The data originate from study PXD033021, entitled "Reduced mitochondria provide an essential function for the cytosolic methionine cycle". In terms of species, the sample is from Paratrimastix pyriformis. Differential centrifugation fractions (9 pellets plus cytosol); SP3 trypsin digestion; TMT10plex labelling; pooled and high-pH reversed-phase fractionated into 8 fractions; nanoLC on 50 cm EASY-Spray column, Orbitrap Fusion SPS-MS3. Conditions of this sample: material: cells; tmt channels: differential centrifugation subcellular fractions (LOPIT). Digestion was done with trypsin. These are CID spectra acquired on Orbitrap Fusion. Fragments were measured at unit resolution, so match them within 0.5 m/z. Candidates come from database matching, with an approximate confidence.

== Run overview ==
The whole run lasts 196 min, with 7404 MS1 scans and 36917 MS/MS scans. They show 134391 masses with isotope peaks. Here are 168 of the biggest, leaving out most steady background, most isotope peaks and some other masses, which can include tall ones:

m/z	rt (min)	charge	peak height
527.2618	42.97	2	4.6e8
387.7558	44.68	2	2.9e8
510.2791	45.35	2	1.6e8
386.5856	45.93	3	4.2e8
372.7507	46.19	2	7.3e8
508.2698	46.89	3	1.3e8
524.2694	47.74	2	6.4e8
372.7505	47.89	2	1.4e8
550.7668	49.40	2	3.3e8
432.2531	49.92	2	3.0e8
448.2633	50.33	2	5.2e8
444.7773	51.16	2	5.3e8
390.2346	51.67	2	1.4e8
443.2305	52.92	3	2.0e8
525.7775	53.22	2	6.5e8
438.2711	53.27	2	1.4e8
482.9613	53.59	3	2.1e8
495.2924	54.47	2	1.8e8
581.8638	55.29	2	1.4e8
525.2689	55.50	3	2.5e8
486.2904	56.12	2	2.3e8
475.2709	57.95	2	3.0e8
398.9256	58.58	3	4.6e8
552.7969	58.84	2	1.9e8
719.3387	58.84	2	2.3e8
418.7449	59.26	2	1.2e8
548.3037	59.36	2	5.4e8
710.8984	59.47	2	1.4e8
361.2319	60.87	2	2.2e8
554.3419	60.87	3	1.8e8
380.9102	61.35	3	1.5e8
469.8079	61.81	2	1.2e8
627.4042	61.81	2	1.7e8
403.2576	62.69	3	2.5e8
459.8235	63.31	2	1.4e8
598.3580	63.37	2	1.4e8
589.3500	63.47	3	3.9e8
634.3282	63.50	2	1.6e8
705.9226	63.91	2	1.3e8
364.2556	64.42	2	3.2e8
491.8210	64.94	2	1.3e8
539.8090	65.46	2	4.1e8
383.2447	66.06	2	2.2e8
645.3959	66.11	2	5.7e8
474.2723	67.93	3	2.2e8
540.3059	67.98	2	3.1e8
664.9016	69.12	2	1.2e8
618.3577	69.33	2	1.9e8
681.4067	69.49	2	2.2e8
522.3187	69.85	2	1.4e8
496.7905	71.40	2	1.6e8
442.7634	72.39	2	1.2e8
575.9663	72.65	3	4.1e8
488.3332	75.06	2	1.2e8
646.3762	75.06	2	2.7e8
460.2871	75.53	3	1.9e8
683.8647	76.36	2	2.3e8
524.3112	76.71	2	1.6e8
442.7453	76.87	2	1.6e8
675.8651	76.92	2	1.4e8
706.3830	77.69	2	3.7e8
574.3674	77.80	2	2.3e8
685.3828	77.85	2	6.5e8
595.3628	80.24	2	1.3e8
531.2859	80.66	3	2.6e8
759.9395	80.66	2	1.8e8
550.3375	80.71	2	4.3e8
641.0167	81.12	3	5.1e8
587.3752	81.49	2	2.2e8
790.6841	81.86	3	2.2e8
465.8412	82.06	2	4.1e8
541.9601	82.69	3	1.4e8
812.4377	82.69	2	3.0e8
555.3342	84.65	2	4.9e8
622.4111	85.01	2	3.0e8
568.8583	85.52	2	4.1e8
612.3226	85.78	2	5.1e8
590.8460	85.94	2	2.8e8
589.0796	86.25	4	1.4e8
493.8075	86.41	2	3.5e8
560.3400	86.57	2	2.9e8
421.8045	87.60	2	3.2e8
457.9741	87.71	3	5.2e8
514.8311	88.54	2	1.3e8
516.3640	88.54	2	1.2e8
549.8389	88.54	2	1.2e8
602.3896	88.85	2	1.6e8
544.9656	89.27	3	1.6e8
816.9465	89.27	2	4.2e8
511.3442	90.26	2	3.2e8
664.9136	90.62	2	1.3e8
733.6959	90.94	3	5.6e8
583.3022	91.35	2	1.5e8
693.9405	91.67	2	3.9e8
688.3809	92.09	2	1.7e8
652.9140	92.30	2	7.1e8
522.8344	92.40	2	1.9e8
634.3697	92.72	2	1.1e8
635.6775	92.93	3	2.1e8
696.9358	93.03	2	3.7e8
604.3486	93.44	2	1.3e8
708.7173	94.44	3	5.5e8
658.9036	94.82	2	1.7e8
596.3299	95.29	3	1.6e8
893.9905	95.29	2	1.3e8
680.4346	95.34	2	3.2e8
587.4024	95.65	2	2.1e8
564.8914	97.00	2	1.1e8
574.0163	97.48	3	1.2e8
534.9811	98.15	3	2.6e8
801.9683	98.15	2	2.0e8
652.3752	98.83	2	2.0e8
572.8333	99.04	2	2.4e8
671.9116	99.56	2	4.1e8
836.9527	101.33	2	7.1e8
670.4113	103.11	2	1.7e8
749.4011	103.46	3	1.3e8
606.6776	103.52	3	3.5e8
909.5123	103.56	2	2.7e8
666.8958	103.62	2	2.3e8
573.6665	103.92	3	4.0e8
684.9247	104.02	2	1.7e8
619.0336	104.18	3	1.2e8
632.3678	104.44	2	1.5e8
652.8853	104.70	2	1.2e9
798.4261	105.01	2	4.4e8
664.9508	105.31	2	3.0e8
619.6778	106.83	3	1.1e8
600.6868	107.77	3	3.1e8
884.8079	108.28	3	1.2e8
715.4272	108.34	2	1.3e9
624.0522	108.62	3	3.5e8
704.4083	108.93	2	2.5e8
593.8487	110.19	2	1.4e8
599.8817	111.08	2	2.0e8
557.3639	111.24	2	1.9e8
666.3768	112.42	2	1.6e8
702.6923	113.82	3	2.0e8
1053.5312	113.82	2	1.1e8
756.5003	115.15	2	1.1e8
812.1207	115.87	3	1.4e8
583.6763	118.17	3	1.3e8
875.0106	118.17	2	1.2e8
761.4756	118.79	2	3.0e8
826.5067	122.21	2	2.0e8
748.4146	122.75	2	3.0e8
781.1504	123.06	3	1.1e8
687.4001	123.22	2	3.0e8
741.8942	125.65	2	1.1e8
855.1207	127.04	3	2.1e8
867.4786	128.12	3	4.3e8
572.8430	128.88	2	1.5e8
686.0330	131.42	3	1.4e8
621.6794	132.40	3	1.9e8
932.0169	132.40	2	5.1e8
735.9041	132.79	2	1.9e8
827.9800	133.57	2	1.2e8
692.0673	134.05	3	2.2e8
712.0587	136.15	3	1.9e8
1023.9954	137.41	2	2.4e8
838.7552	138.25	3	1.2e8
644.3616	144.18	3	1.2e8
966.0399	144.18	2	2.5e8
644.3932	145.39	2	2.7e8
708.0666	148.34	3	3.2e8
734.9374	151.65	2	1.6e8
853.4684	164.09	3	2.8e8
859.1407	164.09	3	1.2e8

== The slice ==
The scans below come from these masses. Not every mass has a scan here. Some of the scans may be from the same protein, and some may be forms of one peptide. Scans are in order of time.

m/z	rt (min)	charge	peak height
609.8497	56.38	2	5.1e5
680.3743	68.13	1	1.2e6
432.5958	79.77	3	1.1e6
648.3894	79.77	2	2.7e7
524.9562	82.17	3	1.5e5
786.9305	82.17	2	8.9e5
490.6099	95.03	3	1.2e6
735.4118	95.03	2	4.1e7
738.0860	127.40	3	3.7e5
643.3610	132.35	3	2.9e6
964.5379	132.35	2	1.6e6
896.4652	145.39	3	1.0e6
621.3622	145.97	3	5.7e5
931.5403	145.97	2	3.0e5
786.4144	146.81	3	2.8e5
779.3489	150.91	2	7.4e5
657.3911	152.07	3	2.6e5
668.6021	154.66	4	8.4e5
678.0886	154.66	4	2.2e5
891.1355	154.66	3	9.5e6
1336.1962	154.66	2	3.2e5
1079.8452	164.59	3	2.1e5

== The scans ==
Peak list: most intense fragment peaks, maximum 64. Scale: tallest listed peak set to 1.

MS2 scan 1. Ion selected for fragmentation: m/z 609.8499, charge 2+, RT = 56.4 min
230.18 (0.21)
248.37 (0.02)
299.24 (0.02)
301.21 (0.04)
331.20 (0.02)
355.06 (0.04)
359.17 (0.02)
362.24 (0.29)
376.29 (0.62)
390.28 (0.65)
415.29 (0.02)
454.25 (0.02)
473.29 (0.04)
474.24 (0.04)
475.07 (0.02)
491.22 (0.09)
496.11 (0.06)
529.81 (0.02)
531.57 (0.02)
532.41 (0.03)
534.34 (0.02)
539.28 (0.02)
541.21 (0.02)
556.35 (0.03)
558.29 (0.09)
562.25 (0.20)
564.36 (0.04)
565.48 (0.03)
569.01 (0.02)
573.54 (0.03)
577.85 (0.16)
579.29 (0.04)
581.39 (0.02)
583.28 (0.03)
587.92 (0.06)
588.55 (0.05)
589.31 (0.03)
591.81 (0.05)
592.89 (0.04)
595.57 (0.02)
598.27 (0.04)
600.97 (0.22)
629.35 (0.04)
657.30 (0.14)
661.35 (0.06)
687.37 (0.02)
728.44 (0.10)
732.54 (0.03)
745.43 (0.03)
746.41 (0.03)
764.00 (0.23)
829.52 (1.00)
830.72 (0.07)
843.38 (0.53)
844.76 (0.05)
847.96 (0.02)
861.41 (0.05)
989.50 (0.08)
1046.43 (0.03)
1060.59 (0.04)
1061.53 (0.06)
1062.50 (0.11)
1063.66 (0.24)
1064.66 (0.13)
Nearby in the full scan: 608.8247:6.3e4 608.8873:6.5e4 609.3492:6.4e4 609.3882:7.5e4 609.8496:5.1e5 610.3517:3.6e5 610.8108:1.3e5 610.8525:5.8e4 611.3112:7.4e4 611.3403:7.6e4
Candidate peptides:
  [TMT6plex]-C[Carbamidomethyl]PAVADK[TMT6plex] - 0.99
Peak annotations: 376.29 y1 | 491.22 y2 | 562.25 y3 | 661.35 y4 | 732.54 y5 | 829.52 y6 | 390.28 b1 | 558.29 b3 | 657.30 b4 | 728.44 b5 | 843.38 b6 | 359.17 y1-NH3 | 473.29 y2-H2O | 362.24 a1 | 629.35 a4 | 600.97 p-H2O++ | 830.72 y6 iso1

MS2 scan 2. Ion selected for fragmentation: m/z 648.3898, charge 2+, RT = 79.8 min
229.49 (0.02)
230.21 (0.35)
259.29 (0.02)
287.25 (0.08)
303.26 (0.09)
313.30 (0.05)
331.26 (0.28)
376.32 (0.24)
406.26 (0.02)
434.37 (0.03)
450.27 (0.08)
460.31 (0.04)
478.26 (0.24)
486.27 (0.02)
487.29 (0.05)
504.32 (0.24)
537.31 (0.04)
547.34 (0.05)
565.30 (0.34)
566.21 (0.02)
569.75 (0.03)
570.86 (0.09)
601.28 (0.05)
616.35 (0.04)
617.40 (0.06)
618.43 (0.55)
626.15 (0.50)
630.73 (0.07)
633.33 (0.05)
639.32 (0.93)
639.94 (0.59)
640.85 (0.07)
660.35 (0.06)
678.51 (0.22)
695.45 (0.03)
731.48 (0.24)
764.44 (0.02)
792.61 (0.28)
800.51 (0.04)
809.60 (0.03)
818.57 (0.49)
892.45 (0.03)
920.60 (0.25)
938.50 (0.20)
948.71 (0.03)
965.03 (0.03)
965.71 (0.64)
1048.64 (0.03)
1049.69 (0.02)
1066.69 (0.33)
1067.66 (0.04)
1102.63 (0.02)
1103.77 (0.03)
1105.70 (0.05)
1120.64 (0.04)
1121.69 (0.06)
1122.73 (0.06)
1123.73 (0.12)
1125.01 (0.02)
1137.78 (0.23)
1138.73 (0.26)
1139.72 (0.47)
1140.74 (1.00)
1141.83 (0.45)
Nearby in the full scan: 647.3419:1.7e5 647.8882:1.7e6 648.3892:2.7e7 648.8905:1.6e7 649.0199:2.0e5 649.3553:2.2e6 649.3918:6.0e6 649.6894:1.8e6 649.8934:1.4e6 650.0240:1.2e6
Candidate peptides:
  [TMT6plex]-TFSLNQK[TMT6plex] - 0.99
Peak annotations: 376.32 y1 | 504.32 y2 | 618.43 y3 | 731.48 y4 | 818.57 y5 | 965.71 y6 | 331.26 b1 | 478.26 b2 | 565.30 b3 | 678.51 b4 | 792.61 b5 | 920.60 b6 | 486.27 y2-H2O | 487.29 y2-NH3 | 800.51 y5-H2O | 948.71 y6-NH3 | 460.31 b2-H2O | 547.34 b3-H2O | 660.35 b4-H2O | 303.26 a1 | 450.27 a2 | 537.31 a3 | 764.44 a5 | 639.32 p-H2O++ | 566.21 b3 iso1

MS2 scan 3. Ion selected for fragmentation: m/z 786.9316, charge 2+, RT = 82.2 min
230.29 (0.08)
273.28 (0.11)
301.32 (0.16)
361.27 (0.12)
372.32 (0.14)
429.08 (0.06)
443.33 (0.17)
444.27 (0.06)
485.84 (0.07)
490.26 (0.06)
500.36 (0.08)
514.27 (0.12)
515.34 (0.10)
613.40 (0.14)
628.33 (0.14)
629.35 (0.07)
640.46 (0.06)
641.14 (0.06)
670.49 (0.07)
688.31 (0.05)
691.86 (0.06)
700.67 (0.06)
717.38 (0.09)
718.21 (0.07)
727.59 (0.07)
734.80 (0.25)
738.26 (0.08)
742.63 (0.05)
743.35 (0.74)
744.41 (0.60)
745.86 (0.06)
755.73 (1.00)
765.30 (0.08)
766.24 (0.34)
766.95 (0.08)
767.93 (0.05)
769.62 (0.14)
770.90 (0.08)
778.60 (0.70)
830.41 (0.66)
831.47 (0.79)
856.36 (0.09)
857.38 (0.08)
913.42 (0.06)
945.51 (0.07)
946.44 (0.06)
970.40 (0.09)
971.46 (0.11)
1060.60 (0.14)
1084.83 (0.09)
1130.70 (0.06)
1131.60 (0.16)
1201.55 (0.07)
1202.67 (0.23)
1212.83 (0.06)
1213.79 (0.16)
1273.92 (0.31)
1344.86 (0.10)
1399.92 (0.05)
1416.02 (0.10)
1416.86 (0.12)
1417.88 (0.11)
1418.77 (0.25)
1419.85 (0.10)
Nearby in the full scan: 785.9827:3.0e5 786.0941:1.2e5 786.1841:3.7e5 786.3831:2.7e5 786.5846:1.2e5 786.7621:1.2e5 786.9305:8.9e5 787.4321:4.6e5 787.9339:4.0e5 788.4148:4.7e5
Candidate peptides:
  [TMT6plex]-AAAANDLGGIEVSR - 0.99
Peak annotations: 361.27 y3 | 490.26 y4 | 717.38 y7 | 830.41 y8 | 945.51 y9 | 1130.70 y11 | 1201.55 y12 | 301.32 b1 | 372.32 b2 | 443.33 b3 | 514.27 b4 | 628.33 b5 | 743.35 b6 | 856.36 b7 | 913.42 b8 | 970.40 b9 | 1212.83 b11 | 273.28 a1 | 444.27 b3 iso1 | 629.35 b5 iso1

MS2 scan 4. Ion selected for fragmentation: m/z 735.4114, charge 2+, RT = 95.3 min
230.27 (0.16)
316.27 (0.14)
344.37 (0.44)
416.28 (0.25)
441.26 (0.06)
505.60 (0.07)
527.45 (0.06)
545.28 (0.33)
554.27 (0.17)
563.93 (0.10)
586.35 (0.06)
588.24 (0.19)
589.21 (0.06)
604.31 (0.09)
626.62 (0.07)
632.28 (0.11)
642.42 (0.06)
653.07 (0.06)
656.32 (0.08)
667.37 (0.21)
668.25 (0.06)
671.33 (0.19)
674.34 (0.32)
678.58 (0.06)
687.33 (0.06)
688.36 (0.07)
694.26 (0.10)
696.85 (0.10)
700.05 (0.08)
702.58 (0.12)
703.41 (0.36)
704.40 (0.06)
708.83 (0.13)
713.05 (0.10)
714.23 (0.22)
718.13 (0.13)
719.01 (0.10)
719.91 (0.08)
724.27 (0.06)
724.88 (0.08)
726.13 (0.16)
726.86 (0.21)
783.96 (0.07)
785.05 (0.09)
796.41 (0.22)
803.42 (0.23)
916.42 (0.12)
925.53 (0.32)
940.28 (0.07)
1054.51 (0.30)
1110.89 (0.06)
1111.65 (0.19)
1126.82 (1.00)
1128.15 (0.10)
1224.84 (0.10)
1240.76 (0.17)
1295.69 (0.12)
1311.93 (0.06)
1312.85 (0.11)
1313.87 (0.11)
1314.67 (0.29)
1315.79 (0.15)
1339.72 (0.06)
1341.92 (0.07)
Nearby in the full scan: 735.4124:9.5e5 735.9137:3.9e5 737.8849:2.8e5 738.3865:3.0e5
Candidate peptides:
  [TMT6plex]-NPLLEEEGLAR - 0.99
Peak annotations: 416.28 y4 | 545.28 y5 | 674.34 y6 | 803.42 y7 | 916.42 y8 | 1126.82 y10 | 563.93 y10++ | 344.37 b1 | 441.26 b2 | 554.27 b3 | 667.37 b4 | 796.41 b5 | 925.53 b6 | 1054.51 b7 | 1111.65 b8 | 1224.84 b9 | 1295.69 b10 | 527.45 y5-H2O | 656.32 y6-H2O | 316.27 a1 | 668.25 b4 iso1

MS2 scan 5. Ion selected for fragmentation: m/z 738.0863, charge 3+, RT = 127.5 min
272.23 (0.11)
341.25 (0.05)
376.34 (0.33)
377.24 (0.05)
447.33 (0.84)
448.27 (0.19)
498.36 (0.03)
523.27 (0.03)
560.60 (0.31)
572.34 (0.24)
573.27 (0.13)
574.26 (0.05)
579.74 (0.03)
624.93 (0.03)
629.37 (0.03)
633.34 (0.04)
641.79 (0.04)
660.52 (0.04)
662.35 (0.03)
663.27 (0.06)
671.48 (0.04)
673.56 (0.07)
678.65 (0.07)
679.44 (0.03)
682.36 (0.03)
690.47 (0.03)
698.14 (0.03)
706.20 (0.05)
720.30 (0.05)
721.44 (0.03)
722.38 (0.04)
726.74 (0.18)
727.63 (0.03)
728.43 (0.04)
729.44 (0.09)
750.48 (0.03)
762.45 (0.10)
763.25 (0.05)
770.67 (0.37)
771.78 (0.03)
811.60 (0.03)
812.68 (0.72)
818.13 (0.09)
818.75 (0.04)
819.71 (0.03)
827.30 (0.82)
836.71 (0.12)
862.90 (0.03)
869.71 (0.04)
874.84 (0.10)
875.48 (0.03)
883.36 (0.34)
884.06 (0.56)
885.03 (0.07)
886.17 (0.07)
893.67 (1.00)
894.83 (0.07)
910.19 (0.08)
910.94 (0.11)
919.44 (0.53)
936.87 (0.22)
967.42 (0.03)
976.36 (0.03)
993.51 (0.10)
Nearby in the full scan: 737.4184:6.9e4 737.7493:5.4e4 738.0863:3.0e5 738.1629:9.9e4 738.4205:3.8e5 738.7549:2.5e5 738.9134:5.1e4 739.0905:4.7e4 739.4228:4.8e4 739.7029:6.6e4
Candidate peptides:
  NLITVYELHTPEELLAK[TMT6plex] - 0.99
Peak annotations: 376.34 y1 | 447.33 y2 | 560.60 y3 | 673.56 y4 | 690.47 y10++ | 836.71 y12++ | 886.17 y13++ | 936.87 y14++ | 993.51 y15++ | 341.25 b3 | 770.67 b13++ | 827.30 b14++ | 883.36 b15++ | 919.44 b16++ | 818.13 b14-H2O++ | 377.24 y1 iso1 | 448.27 y2 iso1

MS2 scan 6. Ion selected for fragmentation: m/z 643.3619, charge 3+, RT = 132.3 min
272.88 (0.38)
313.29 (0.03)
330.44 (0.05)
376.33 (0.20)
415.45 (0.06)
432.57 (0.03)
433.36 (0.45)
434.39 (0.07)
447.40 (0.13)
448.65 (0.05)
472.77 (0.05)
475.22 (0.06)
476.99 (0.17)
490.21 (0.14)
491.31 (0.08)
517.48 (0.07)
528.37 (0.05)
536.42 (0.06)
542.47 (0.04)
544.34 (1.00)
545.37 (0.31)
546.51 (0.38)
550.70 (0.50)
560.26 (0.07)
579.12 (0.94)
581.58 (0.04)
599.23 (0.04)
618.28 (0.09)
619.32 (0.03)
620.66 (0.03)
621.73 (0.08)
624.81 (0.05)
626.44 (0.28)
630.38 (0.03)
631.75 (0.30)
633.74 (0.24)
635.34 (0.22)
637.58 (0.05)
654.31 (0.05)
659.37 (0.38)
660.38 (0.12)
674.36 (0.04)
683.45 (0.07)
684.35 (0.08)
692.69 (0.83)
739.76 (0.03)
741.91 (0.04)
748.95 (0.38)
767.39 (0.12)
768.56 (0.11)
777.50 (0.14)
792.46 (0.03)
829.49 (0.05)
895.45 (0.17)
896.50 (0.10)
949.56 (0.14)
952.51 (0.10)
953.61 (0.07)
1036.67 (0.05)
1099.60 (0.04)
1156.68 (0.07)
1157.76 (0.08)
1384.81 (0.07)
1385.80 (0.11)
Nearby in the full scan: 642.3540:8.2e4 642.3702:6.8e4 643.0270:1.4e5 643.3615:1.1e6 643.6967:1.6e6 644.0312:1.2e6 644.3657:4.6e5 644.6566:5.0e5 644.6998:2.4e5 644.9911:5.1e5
Candidate peptides:
  [TMT6plex]-NFYIQGFGLDPAK[TMT6plex] - 0.99
Peak annotations: 376.33 y1 | 447.40 y2 | 544.34 y3 | 272.88 y3++ | 659.37 y4 | 829.49 y6 | 415.45 y6++ | 517.48 y8++ | 581.58 y9++ | 491.31 b2 | 654.31 b3 | 767.39 b4 | 895.45 b5 | 952.51 b6 | 476.99 b6++ | 1099.60 b7 | 550.70 b7++ | 1156.68 b8 | 579.12 b8++ | 635.34 b9++ | 1384.81 b10 | 692.69 b10++ | 626.44 b9-H2O++ or a3 | 684.35 b10-H2O++ or b10-NH3++ | 545.37 y3 iso1 | 660.38 y4 iso1 | 896.50 b5 iso1 | 953.61 b6 iso1

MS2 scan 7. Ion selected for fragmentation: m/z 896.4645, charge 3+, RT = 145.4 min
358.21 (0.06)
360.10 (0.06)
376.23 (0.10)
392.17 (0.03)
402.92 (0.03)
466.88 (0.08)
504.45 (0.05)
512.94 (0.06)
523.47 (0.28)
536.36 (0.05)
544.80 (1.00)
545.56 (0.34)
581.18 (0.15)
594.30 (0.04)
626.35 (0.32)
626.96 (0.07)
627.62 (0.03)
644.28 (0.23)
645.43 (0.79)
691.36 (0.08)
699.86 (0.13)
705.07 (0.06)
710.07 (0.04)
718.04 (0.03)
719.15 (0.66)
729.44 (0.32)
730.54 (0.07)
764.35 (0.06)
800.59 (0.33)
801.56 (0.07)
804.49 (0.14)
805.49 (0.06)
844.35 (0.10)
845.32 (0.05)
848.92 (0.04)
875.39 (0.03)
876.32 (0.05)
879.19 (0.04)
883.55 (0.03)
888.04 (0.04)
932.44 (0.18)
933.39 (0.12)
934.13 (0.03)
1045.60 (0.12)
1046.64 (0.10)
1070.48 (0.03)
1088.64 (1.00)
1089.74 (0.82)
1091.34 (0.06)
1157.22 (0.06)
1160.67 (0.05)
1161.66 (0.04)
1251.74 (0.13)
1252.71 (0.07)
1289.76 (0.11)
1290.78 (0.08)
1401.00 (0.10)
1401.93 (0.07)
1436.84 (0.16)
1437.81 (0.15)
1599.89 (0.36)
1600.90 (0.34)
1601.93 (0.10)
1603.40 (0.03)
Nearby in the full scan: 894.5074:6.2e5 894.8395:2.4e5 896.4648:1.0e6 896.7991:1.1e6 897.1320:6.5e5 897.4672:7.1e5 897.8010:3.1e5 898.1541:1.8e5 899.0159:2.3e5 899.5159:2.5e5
Candidate peptides:
  [TMT6plex]-SLNFIQIDEFYPM[Oxidation]DPQQK[TMT6plex] - 0.99
Peak annotations: 376.23 y1 | 504.45 y2 | 729.44 y4 | 844.35 y5 | 1088.64 y7 | 544.80 y7++ | 1251.74 y8 | 626.35 y8++ | 699.86 y9++ | 764.35 y10++ | 691.36 b4 | 804.49 b5 | 932.44 b6 | 1045.60 b7 | 523.47 b7++ | 1160.67 b8 | 581.18 b8++ | 1289.76 b9 | 645.43 b9++ | 1436.84 b10 | 719.15 b10++ | 1599.89 b11 | 800.59 b11++ | 848.92 b12++ | 710.07 b10-H2O++ | 730.54 y4 iso1 | 805.49 b5 iso1 | 845.32 y5 iso1 | 933.39 b6 iso1 | 1046.64 b7 iso1 | 1089.74 y7 iso1 | 1161.66 b8 iso1 | 1252.71 y8 iso1 | 1290.78 b9 iso1 | 1437.81 b10 iso1 | 1600.90 b11 iso1

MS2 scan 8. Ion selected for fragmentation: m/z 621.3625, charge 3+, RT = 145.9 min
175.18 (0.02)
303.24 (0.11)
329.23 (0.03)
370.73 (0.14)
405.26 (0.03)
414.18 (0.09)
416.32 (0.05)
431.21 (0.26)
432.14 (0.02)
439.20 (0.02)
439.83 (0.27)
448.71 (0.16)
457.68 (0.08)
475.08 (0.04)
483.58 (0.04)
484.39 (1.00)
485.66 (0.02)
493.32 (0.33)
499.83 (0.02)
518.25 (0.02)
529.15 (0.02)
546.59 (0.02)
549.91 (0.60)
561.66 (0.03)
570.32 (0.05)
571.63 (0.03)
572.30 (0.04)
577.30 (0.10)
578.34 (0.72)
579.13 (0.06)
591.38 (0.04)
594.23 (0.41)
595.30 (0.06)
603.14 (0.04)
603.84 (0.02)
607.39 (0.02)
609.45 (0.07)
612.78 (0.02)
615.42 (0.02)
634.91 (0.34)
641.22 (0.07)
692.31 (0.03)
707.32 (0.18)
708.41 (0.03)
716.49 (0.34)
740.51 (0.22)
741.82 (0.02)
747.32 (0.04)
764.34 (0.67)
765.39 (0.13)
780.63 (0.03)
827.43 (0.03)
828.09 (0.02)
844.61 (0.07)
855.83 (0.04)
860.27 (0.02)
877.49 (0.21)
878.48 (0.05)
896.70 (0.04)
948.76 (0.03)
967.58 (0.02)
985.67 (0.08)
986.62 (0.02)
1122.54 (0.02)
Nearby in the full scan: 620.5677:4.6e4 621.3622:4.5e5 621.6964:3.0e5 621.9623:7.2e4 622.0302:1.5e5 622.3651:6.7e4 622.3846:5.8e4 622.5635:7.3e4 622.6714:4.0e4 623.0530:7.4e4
Candidate peptides:
  [TMT6plex]-VLQAVSSALGLYQQR - 0.99
Peak annotations: 175.18 y1 | 303.24 y2 | 431.21 y3 | 594.23 y4 | 707.32 y5 | 764.34 y6 | 877.49 y7 | 439.20 y7++ | 518.25 y9++ | 1122.54 y10 | 329.23 b1 | 570.32 b3 | 740.51 b5 | 370.73 b5++ | 827.43 b6 | 457.68 b7++ | 985.67 b8 | 493.32 b8++ | 549.91 b9++ | 578.34 b10++ | 634.91 b11++ | 716.49 b12++ | 780.63 b13++ | 844.61 b14++ | 577.30 y4-NH3 | 747.32 y6-NH3 | 448.71 b7-H2O++ | 967.58 b8-H2O | 484.39 b8-H2O++ | 432.14 y3 iso1 | 595.30 y4 iso1 | 708.41 y5 iso1 | 765.39 y6 iso1 | 878.48 y7 iso1 | 986.62 b8 iso1

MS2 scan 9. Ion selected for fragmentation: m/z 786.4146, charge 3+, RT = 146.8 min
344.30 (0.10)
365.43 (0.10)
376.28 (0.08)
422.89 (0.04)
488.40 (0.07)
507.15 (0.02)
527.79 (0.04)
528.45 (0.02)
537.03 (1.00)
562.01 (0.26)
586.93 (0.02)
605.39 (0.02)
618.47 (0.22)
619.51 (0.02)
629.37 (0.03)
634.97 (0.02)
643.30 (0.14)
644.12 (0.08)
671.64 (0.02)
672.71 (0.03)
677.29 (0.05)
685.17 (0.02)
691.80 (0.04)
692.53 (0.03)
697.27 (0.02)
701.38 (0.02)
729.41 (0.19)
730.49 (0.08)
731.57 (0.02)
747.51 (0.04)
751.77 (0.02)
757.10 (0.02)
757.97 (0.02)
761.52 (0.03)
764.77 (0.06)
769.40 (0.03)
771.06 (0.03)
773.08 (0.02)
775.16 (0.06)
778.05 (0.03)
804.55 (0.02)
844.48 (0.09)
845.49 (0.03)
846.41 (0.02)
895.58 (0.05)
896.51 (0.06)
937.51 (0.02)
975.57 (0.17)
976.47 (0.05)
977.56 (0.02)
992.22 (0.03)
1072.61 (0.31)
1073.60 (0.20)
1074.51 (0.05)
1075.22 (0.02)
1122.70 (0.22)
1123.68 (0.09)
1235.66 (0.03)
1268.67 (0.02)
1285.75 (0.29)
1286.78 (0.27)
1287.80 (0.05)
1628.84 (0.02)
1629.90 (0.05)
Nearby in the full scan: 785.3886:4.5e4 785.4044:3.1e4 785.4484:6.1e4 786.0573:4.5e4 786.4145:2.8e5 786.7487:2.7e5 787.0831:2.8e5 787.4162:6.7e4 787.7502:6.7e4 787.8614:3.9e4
Against scan 7, this peptide measures about 330.15 Da lighter. Recurring here: scan 7's y1, y4 and y5.
Candidate peptides:
  [TMT6plex]-FIQIDEFYPMDPQQK[TMT6plex] - 0.99
Peak annotations: 376.28 y1 | 729.41 y4 | 365.43 y4++ | 844.48 y5 | 422.89 y5++ | 1072.61 y7 | 537.03 y7++ | 1235.66 y8 | 1122.70 b7 | 562.01 b7++ | 1285.75 b8 | 643.30 b8++ | 1628.84 b11 | 527.79 y7-H2O++ | 747.51 y10-H2O++ | 618.47 b3 or y8++ | 975.57 y6 or b6 | 730.49 y4 iso1 | 845.49 y5 iso1 | 1073.60 y7 iso1 | 1123.68 b7 iso1 | 1286.78 b8 iso1

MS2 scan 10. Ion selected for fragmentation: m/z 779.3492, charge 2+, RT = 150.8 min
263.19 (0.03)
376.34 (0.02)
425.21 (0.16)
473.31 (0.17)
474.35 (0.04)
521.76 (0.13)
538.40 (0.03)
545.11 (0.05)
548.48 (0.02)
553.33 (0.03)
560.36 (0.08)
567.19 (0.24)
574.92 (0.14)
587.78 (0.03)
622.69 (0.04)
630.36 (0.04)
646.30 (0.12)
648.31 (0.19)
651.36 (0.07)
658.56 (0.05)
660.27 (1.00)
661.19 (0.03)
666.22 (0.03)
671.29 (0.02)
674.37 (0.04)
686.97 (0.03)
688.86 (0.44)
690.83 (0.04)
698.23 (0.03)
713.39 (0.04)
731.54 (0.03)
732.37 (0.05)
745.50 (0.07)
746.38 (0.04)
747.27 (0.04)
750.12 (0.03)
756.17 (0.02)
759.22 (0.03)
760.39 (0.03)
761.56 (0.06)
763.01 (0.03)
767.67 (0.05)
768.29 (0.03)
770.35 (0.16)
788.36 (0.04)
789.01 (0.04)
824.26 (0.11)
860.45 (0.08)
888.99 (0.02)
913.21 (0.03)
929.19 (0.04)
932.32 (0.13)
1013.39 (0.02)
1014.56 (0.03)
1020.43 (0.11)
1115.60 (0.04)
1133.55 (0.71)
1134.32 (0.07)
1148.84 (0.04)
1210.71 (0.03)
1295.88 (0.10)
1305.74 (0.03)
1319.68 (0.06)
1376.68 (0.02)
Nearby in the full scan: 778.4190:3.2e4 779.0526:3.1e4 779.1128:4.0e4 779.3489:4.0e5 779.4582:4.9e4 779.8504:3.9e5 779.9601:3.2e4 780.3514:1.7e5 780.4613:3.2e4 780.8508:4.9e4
Candidate peptides:
  [TMT6plex]-EWEADC[Carbamidomethyl]LWGY - 0.99
Peak annotations: 425.21 y3 | 538.40 y4 | 698.23 y5 | 1013.39 y8 | 674.37 b3 | 745.50 b4 | 860.45 b5 | 1020.43 b6 | 1133.55 b7 | 1319.68 b8 | 1376.68 b9 | 1115.60 b7-H2O | 646.30 a3 | 770.35 p-H2O++ | 746.38 b4 iso1

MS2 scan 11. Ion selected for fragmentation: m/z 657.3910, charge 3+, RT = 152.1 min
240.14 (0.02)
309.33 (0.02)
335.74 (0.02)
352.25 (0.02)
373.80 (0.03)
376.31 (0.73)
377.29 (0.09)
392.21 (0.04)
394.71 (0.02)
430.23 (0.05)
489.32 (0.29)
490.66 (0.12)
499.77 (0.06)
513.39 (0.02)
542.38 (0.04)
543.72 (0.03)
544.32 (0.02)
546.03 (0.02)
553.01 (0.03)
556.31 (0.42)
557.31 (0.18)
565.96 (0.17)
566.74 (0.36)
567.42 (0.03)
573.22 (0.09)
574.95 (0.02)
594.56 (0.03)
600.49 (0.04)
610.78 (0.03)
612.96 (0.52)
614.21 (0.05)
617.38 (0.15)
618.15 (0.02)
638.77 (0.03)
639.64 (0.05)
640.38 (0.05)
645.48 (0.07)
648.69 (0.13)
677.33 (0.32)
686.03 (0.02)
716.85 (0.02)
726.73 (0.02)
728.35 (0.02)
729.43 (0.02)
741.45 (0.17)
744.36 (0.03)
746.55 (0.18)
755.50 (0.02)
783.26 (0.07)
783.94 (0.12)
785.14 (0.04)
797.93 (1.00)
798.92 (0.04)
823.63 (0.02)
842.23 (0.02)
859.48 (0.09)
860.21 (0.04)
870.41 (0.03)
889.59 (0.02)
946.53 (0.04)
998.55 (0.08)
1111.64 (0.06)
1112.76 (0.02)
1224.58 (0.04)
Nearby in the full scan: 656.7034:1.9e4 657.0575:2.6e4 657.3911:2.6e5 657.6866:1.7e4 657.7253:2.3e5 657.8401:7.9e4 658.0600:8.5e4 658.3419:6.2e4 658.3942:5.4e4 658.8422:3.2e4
Candidate peptides:
  [TMT6plex]-DVEPISQLLEQIK[TMT6plex] - 0.99
Peak annotations: 376.31 y1 | 489.32 y2 | 617.38 y3 | 746.55 y4 | 859.48 y5 | 594.56 y8++ | 573.22 b3 | 870.41 b6 | 998.55 b7 | 499.77 b7++ | 1111.64 b8 | 556.31 b8++ | 1224.58 b9 | 612.96 b9++ | 677.33 b10++ | 741.45 b11++ | 797.93 b12++ | 728.35 y4-H2O | 490.66 b7-H2O++ | 377.29 y1 iso1 | 1112.76 b8 iso1

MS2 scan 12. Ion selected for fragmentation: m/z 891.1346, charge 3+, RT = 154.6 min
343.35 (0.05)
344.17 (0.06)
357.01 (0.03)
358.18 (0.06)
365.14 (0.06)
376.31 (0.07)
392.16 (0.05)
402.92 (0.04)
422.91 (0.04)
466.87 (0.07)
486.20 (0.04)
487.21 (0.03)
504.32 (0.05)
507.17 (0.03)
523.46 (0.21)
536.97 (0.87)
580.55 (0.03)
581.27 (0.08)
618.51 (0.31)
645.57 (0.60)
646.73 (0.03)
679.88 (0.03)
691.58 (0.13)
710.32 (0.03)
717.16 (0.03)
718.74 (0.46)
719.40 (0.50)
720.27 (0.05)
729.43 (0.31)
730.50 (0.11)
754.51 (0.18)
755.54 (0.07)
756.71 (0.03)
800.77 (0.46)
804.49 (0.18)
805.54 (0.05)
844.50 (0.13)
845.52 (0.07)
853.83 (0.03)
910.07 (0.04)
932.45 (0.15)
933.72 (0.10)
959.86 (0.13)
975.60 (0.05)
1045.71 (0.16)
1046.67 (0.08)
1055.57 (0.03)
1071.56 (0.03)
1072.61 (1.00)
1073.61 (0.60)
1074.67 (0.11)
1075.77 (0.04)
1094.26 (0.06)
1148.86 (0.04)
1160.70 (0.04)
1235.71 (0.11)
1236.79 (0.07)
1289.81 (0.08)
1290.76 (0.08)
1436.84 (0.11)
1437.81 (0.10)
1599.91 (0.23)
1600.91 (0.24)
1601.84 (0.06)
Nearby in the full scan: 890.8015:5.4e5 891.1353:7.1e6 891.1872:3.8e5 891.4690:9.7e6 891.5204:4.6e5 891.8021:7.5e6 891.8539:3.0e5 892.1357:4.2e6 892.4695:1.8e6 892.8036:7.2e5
Compared with scan 7, this peptide measures about 15.99 Da lighter. Shared peaks include scan 7's b10, b10++, b11, b11++, y1, y2, y4 and y5. Shifted by that mass, divided by the ion's charge: scan 7's y7 to 1072.61, y7++ to 536.97, y8 to 1235.71, y8++ to 618.51.
Candidate peptides:
  [TMT6plex]-SLNFIQIDEFYPMDPQQK[TMT6plex] - 0.99
Peak annotations: 376.31 y1 | 504.32 y2 | 729.43 y4 | 844.50 y5 | 422.91 y5++ | 975.60 y6 | 1072.61 y7 | 536.97 y7++ | 1235.71 y8 | 618.51 y8++ | 691.58 b4 | 804.49 b5 | 932.45 b6 | 1045.71 b7 | 523.46 b7++ | 1160.70 b8 | 1289.81 b9 | 645.57 b9++ | 1436.84 b10 | 718.74 b10++ | 1599.91 b11 | 800.77 b11++ | 1148.86 b17++ | 730.50 y4 iso1 | 805.54 b5 iso1 | 845.52 y5 iso1 | 1046.67 b7 iso1 | 1073.61 y7 iso1 | 1236.79 y8 iso1 | 1437.81 b10 iso1 | 1600.91 b11 iso1

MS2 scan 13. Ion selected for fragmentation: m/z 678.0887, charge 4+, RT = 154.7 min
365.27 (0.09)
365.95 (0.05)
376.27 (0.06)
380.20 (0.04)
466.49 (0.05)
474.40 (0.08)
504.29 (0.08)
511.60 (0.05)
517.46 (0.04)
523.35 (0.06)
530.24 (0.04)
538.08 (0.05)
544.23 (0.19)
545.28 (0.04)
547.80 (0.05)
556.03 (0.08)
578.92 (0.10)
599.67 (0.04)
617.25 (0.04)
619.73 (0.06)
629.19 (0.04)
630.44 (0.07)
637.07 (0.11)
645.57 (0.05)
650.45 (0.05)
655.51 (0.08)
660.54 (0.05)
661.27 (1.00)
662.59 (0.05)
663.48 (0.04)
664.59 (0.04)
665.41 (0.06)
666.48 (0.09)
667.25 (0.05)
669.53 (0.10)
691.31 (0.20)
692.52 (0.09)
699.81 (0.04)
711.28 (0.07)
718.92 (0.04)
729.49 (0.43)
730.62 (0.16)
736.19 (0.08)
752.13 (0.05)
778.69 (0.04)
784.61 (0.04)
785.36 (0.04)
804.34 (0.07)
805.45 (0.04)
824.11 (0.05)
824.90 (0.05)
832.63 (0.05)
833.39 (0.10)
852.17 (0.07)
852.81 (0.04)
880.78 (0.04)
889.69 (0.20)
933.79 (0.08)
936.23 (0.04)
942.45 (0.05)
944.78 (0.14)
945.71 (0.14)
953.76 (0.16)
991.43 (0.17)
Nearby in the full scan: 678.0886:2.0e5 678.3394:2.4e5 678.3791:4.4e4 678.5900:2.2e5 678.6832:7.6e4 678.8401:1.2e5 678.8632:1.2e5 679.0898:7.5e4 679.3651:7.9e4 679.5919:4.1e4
Compared with scan 12, the neutral mass is about 37.94 Da heavier. Recurring here: scan 12's b4, b5, y1, y2 and y4.
Candidate peptides:
  [TMT6plex]-SLNFIQIDEFYPMDPQQK[TMT6plex], carrying a calcium ion in place of two protons (+37.947 Da) at an undetermined site - 0.90
Peak annotations: 376.27 y1 | 504.29 y2 | 729.49 y4 | 365.27 y4++ | 889.69 y12++ | 953.76 y13++ | 544.23 b3 | 691.31 b4 | 804.34 b5 | 991.43 b14++ | 545.28 b3 iso1 | 730.62 y4 iso1 | 805.45 b5 iso1

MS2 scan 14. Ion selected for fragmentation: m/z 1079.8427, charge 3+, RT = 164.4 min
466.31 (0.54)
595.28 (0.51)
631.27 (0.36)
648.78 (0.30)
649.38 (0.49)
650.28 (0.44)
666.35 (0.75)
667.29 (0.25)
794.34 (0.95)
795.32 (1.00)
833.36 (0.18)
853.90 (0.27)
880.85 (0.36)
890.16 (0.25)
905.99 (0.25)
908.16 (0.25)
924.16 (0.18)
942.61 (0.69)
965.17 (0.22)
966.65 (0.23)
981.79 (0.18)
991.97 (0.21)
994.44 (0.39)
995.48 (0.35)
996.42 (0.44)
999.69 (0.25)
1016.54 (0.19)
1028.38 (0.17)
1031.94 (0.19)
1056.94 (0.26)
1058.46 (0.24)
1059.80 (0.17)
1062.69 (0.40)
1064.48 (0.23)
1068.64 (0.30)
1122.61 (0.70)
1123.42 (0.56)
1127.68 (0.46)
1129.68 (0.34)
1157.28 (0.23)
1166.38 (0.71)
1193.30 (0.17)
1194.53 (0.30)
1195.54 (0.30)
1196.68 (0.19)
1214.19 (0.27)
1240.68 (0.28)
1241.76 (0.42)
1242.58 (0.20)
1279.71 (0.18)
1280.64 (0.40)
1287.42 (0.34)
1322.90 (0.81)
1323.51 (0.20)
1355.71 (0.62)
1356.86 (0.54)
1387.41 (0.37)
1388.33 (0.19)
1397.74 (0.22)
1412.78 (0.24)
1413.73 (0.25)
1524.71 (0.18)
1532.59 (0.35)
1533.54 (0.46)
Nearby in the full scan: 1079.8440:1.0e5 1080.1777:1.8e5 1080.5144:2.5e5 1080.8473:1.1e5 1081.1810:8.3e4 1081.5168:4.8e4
Candidate peptides:
  [TMT6plex]-NASFPSYMLDGPFC[Carbamidomethyl]DLAQSIQAEQYR - 0.99
Peak annotations: 466.31 y3 | 595.28 y4 | 666.35 y5 | 794.34 y6 | 994.44 y8 | 1122.61 y9 | 999.69 y17++ | 649.38 b4 | 833.36 b6 | 996.42 b7 | 1127.68 b8 | 1240.68 b9 | 1355.71 b10 | 1412.78 b11 | 966.65 b15++ | 1058.46 b17++ | 1166.38 b19++ | 1532.59 b25++ | 1157.28 b19-H2O++ | 1194.53 y20-NH3++ or y20-H2O++ | 667.29 y5 iso1 | 1123.42 y9 iso1 | 1356.86 b10 iso1 | 1413.73 b11 iso1

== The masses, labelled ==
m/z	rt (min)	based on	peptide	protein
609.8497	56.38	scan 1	[TMT6plex]-C[Carbamidomethyl]PAVADK[TMT6plex]	Glucosamine-6-phosphate deaminase (A0ABQ8UHG3)
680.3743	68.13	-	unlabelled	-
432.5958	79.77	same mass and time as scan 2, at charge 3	[TMT6plex]-TFSLNQK[TMT6plex]	Glucosamine-6-phosphate deaminase (A0ABQ8UHG3)
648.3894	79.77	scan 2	[TMT6plex]-TFSLNQK[TMT6plex]	Glucosamine-6-phosphate deaminase (A0ABQ8UHG3)
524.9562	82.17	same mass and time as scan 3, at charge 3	[TMT6plex]-AAAANDLGGIEVSR	Glucosamine-6-phosphate deaminase (A0ABQ8UHG3)
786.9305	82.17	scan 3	[TMT6plex]-AAAANDLGGIEVSR	Glucosamine-6-phosphate deaminase (A0ABQ8UHG3)
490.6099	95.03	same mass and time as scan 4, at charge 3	[TMT6plex]-NPLLEEEGLAR	Glucosamine-6-phosphate deaminase (A0ABQ8UHG3)
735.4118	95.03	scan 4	[TMT6plex]-NPLLEEEGLAR	Glucosamine-6-phosphate deaminase (A0ABQ8UHG3)
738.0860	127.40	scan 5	NLITVYELHTPEELLAK[TMT6plex]	Glucosamine-6-phosphate deaminase (A0ABQ8UHG3)
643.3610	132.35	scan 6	[TMT6plex]-NFYIQGFGLDPAK[TMT6plex]	Glucosamine-6-phosphate deaminase (A0ABQ8UHG3)
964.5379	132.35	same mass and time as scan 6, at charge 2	[TMT6plex]-NFYIQGFGLDPAK[TMT6plex]	Glucosamine-6-phosphate deaminase (A0ABQ8UHG3)
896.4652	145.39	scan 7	[TMT6plex]-SLNFIQIDEFYPM[Oxidation]DPQQK[TMT6plex]	Glucosamine-6-phosphate deaminase (A0ABQ8UHG3)
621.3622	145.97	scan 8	[TMT6plex]-VLQAVSSALGLYQQR	Glucosamine-6-phosphate deaminase (A0ABQ8UHG3)
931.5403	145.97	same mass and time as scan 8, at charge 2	[TMT6plex]-VLQAVSSALGLYQQR	Glucosamine-6-phosphate deaminase (A0ABQ8UHG3)
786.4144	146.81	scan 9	[TMT6plex]-FIQIDEFYPMDPQQK[TMT6plex]	Glucosamine-6-phosphate deaminase (A0ABQ8UHG3)
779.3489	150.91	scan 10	[TMT6plex]-EWEADC[Carbamidomethyl]LWGY	Glucosamine-6-phosphate deaminase (A0ABQ8UHG3)
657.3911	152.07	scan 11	[TMT6plex]-DVEPISQLLEQIK[TMT6plex]	Glucosamine-6-phosphate deaminase (A0ABQ8UHG3)
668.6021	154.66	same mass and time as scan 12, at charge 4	[TMT6plex]-SLNFIQIDEFYPMDPQQK[TMT6plex]	Glucosamine-6-phosphate deaminase (A0ABQ8UHG3)
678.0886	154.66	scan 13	[TMT6plex]-SLNFIQIDEFYPMDPQQK[TMT6plex] with a calcium ion in place of two protons (+37.947 Da) (unlocalised)	Glucosamine-6-phosphate deaminase (A0ABQ8UHG3)
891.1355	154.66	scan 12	[TMT6plex]-SLNFIQIDEFYPMDPQQK[TMT6plex]	Glucosamine-6-phosphate deaminase (A0ABQ8UHG3)
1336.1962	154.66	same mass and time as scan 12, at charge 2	[TMT6plex]-SLNFIQIDEFYPMDPQQK[TMT6plex]	Glucosamine-6-phosphate deaminase (A0ABQ8UHG3)
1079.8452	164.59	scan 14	[TMT6plex]-NASFPSYMLDGPFC[Carbamidomethyl]DLAQSIQAEQYR	Glucosamine-6-phosphate deaminase (A0ABQ8UHG3)

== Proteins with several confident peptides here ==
- Scans 1, 2, 3, 4, 5, 6, 7, 8, 9, 10, 11, 12, 13 and 14: 12 peptides of Glucosamine-6-phosphate deaminase (PAPYR_5649, A0ABQ8UHG3). These scans cover residues 102-119, 128-140, 160-166, 252-265, 548-558, 563-579, 609-618, 648-660, 681-702 and 747-772 of its 822 residues.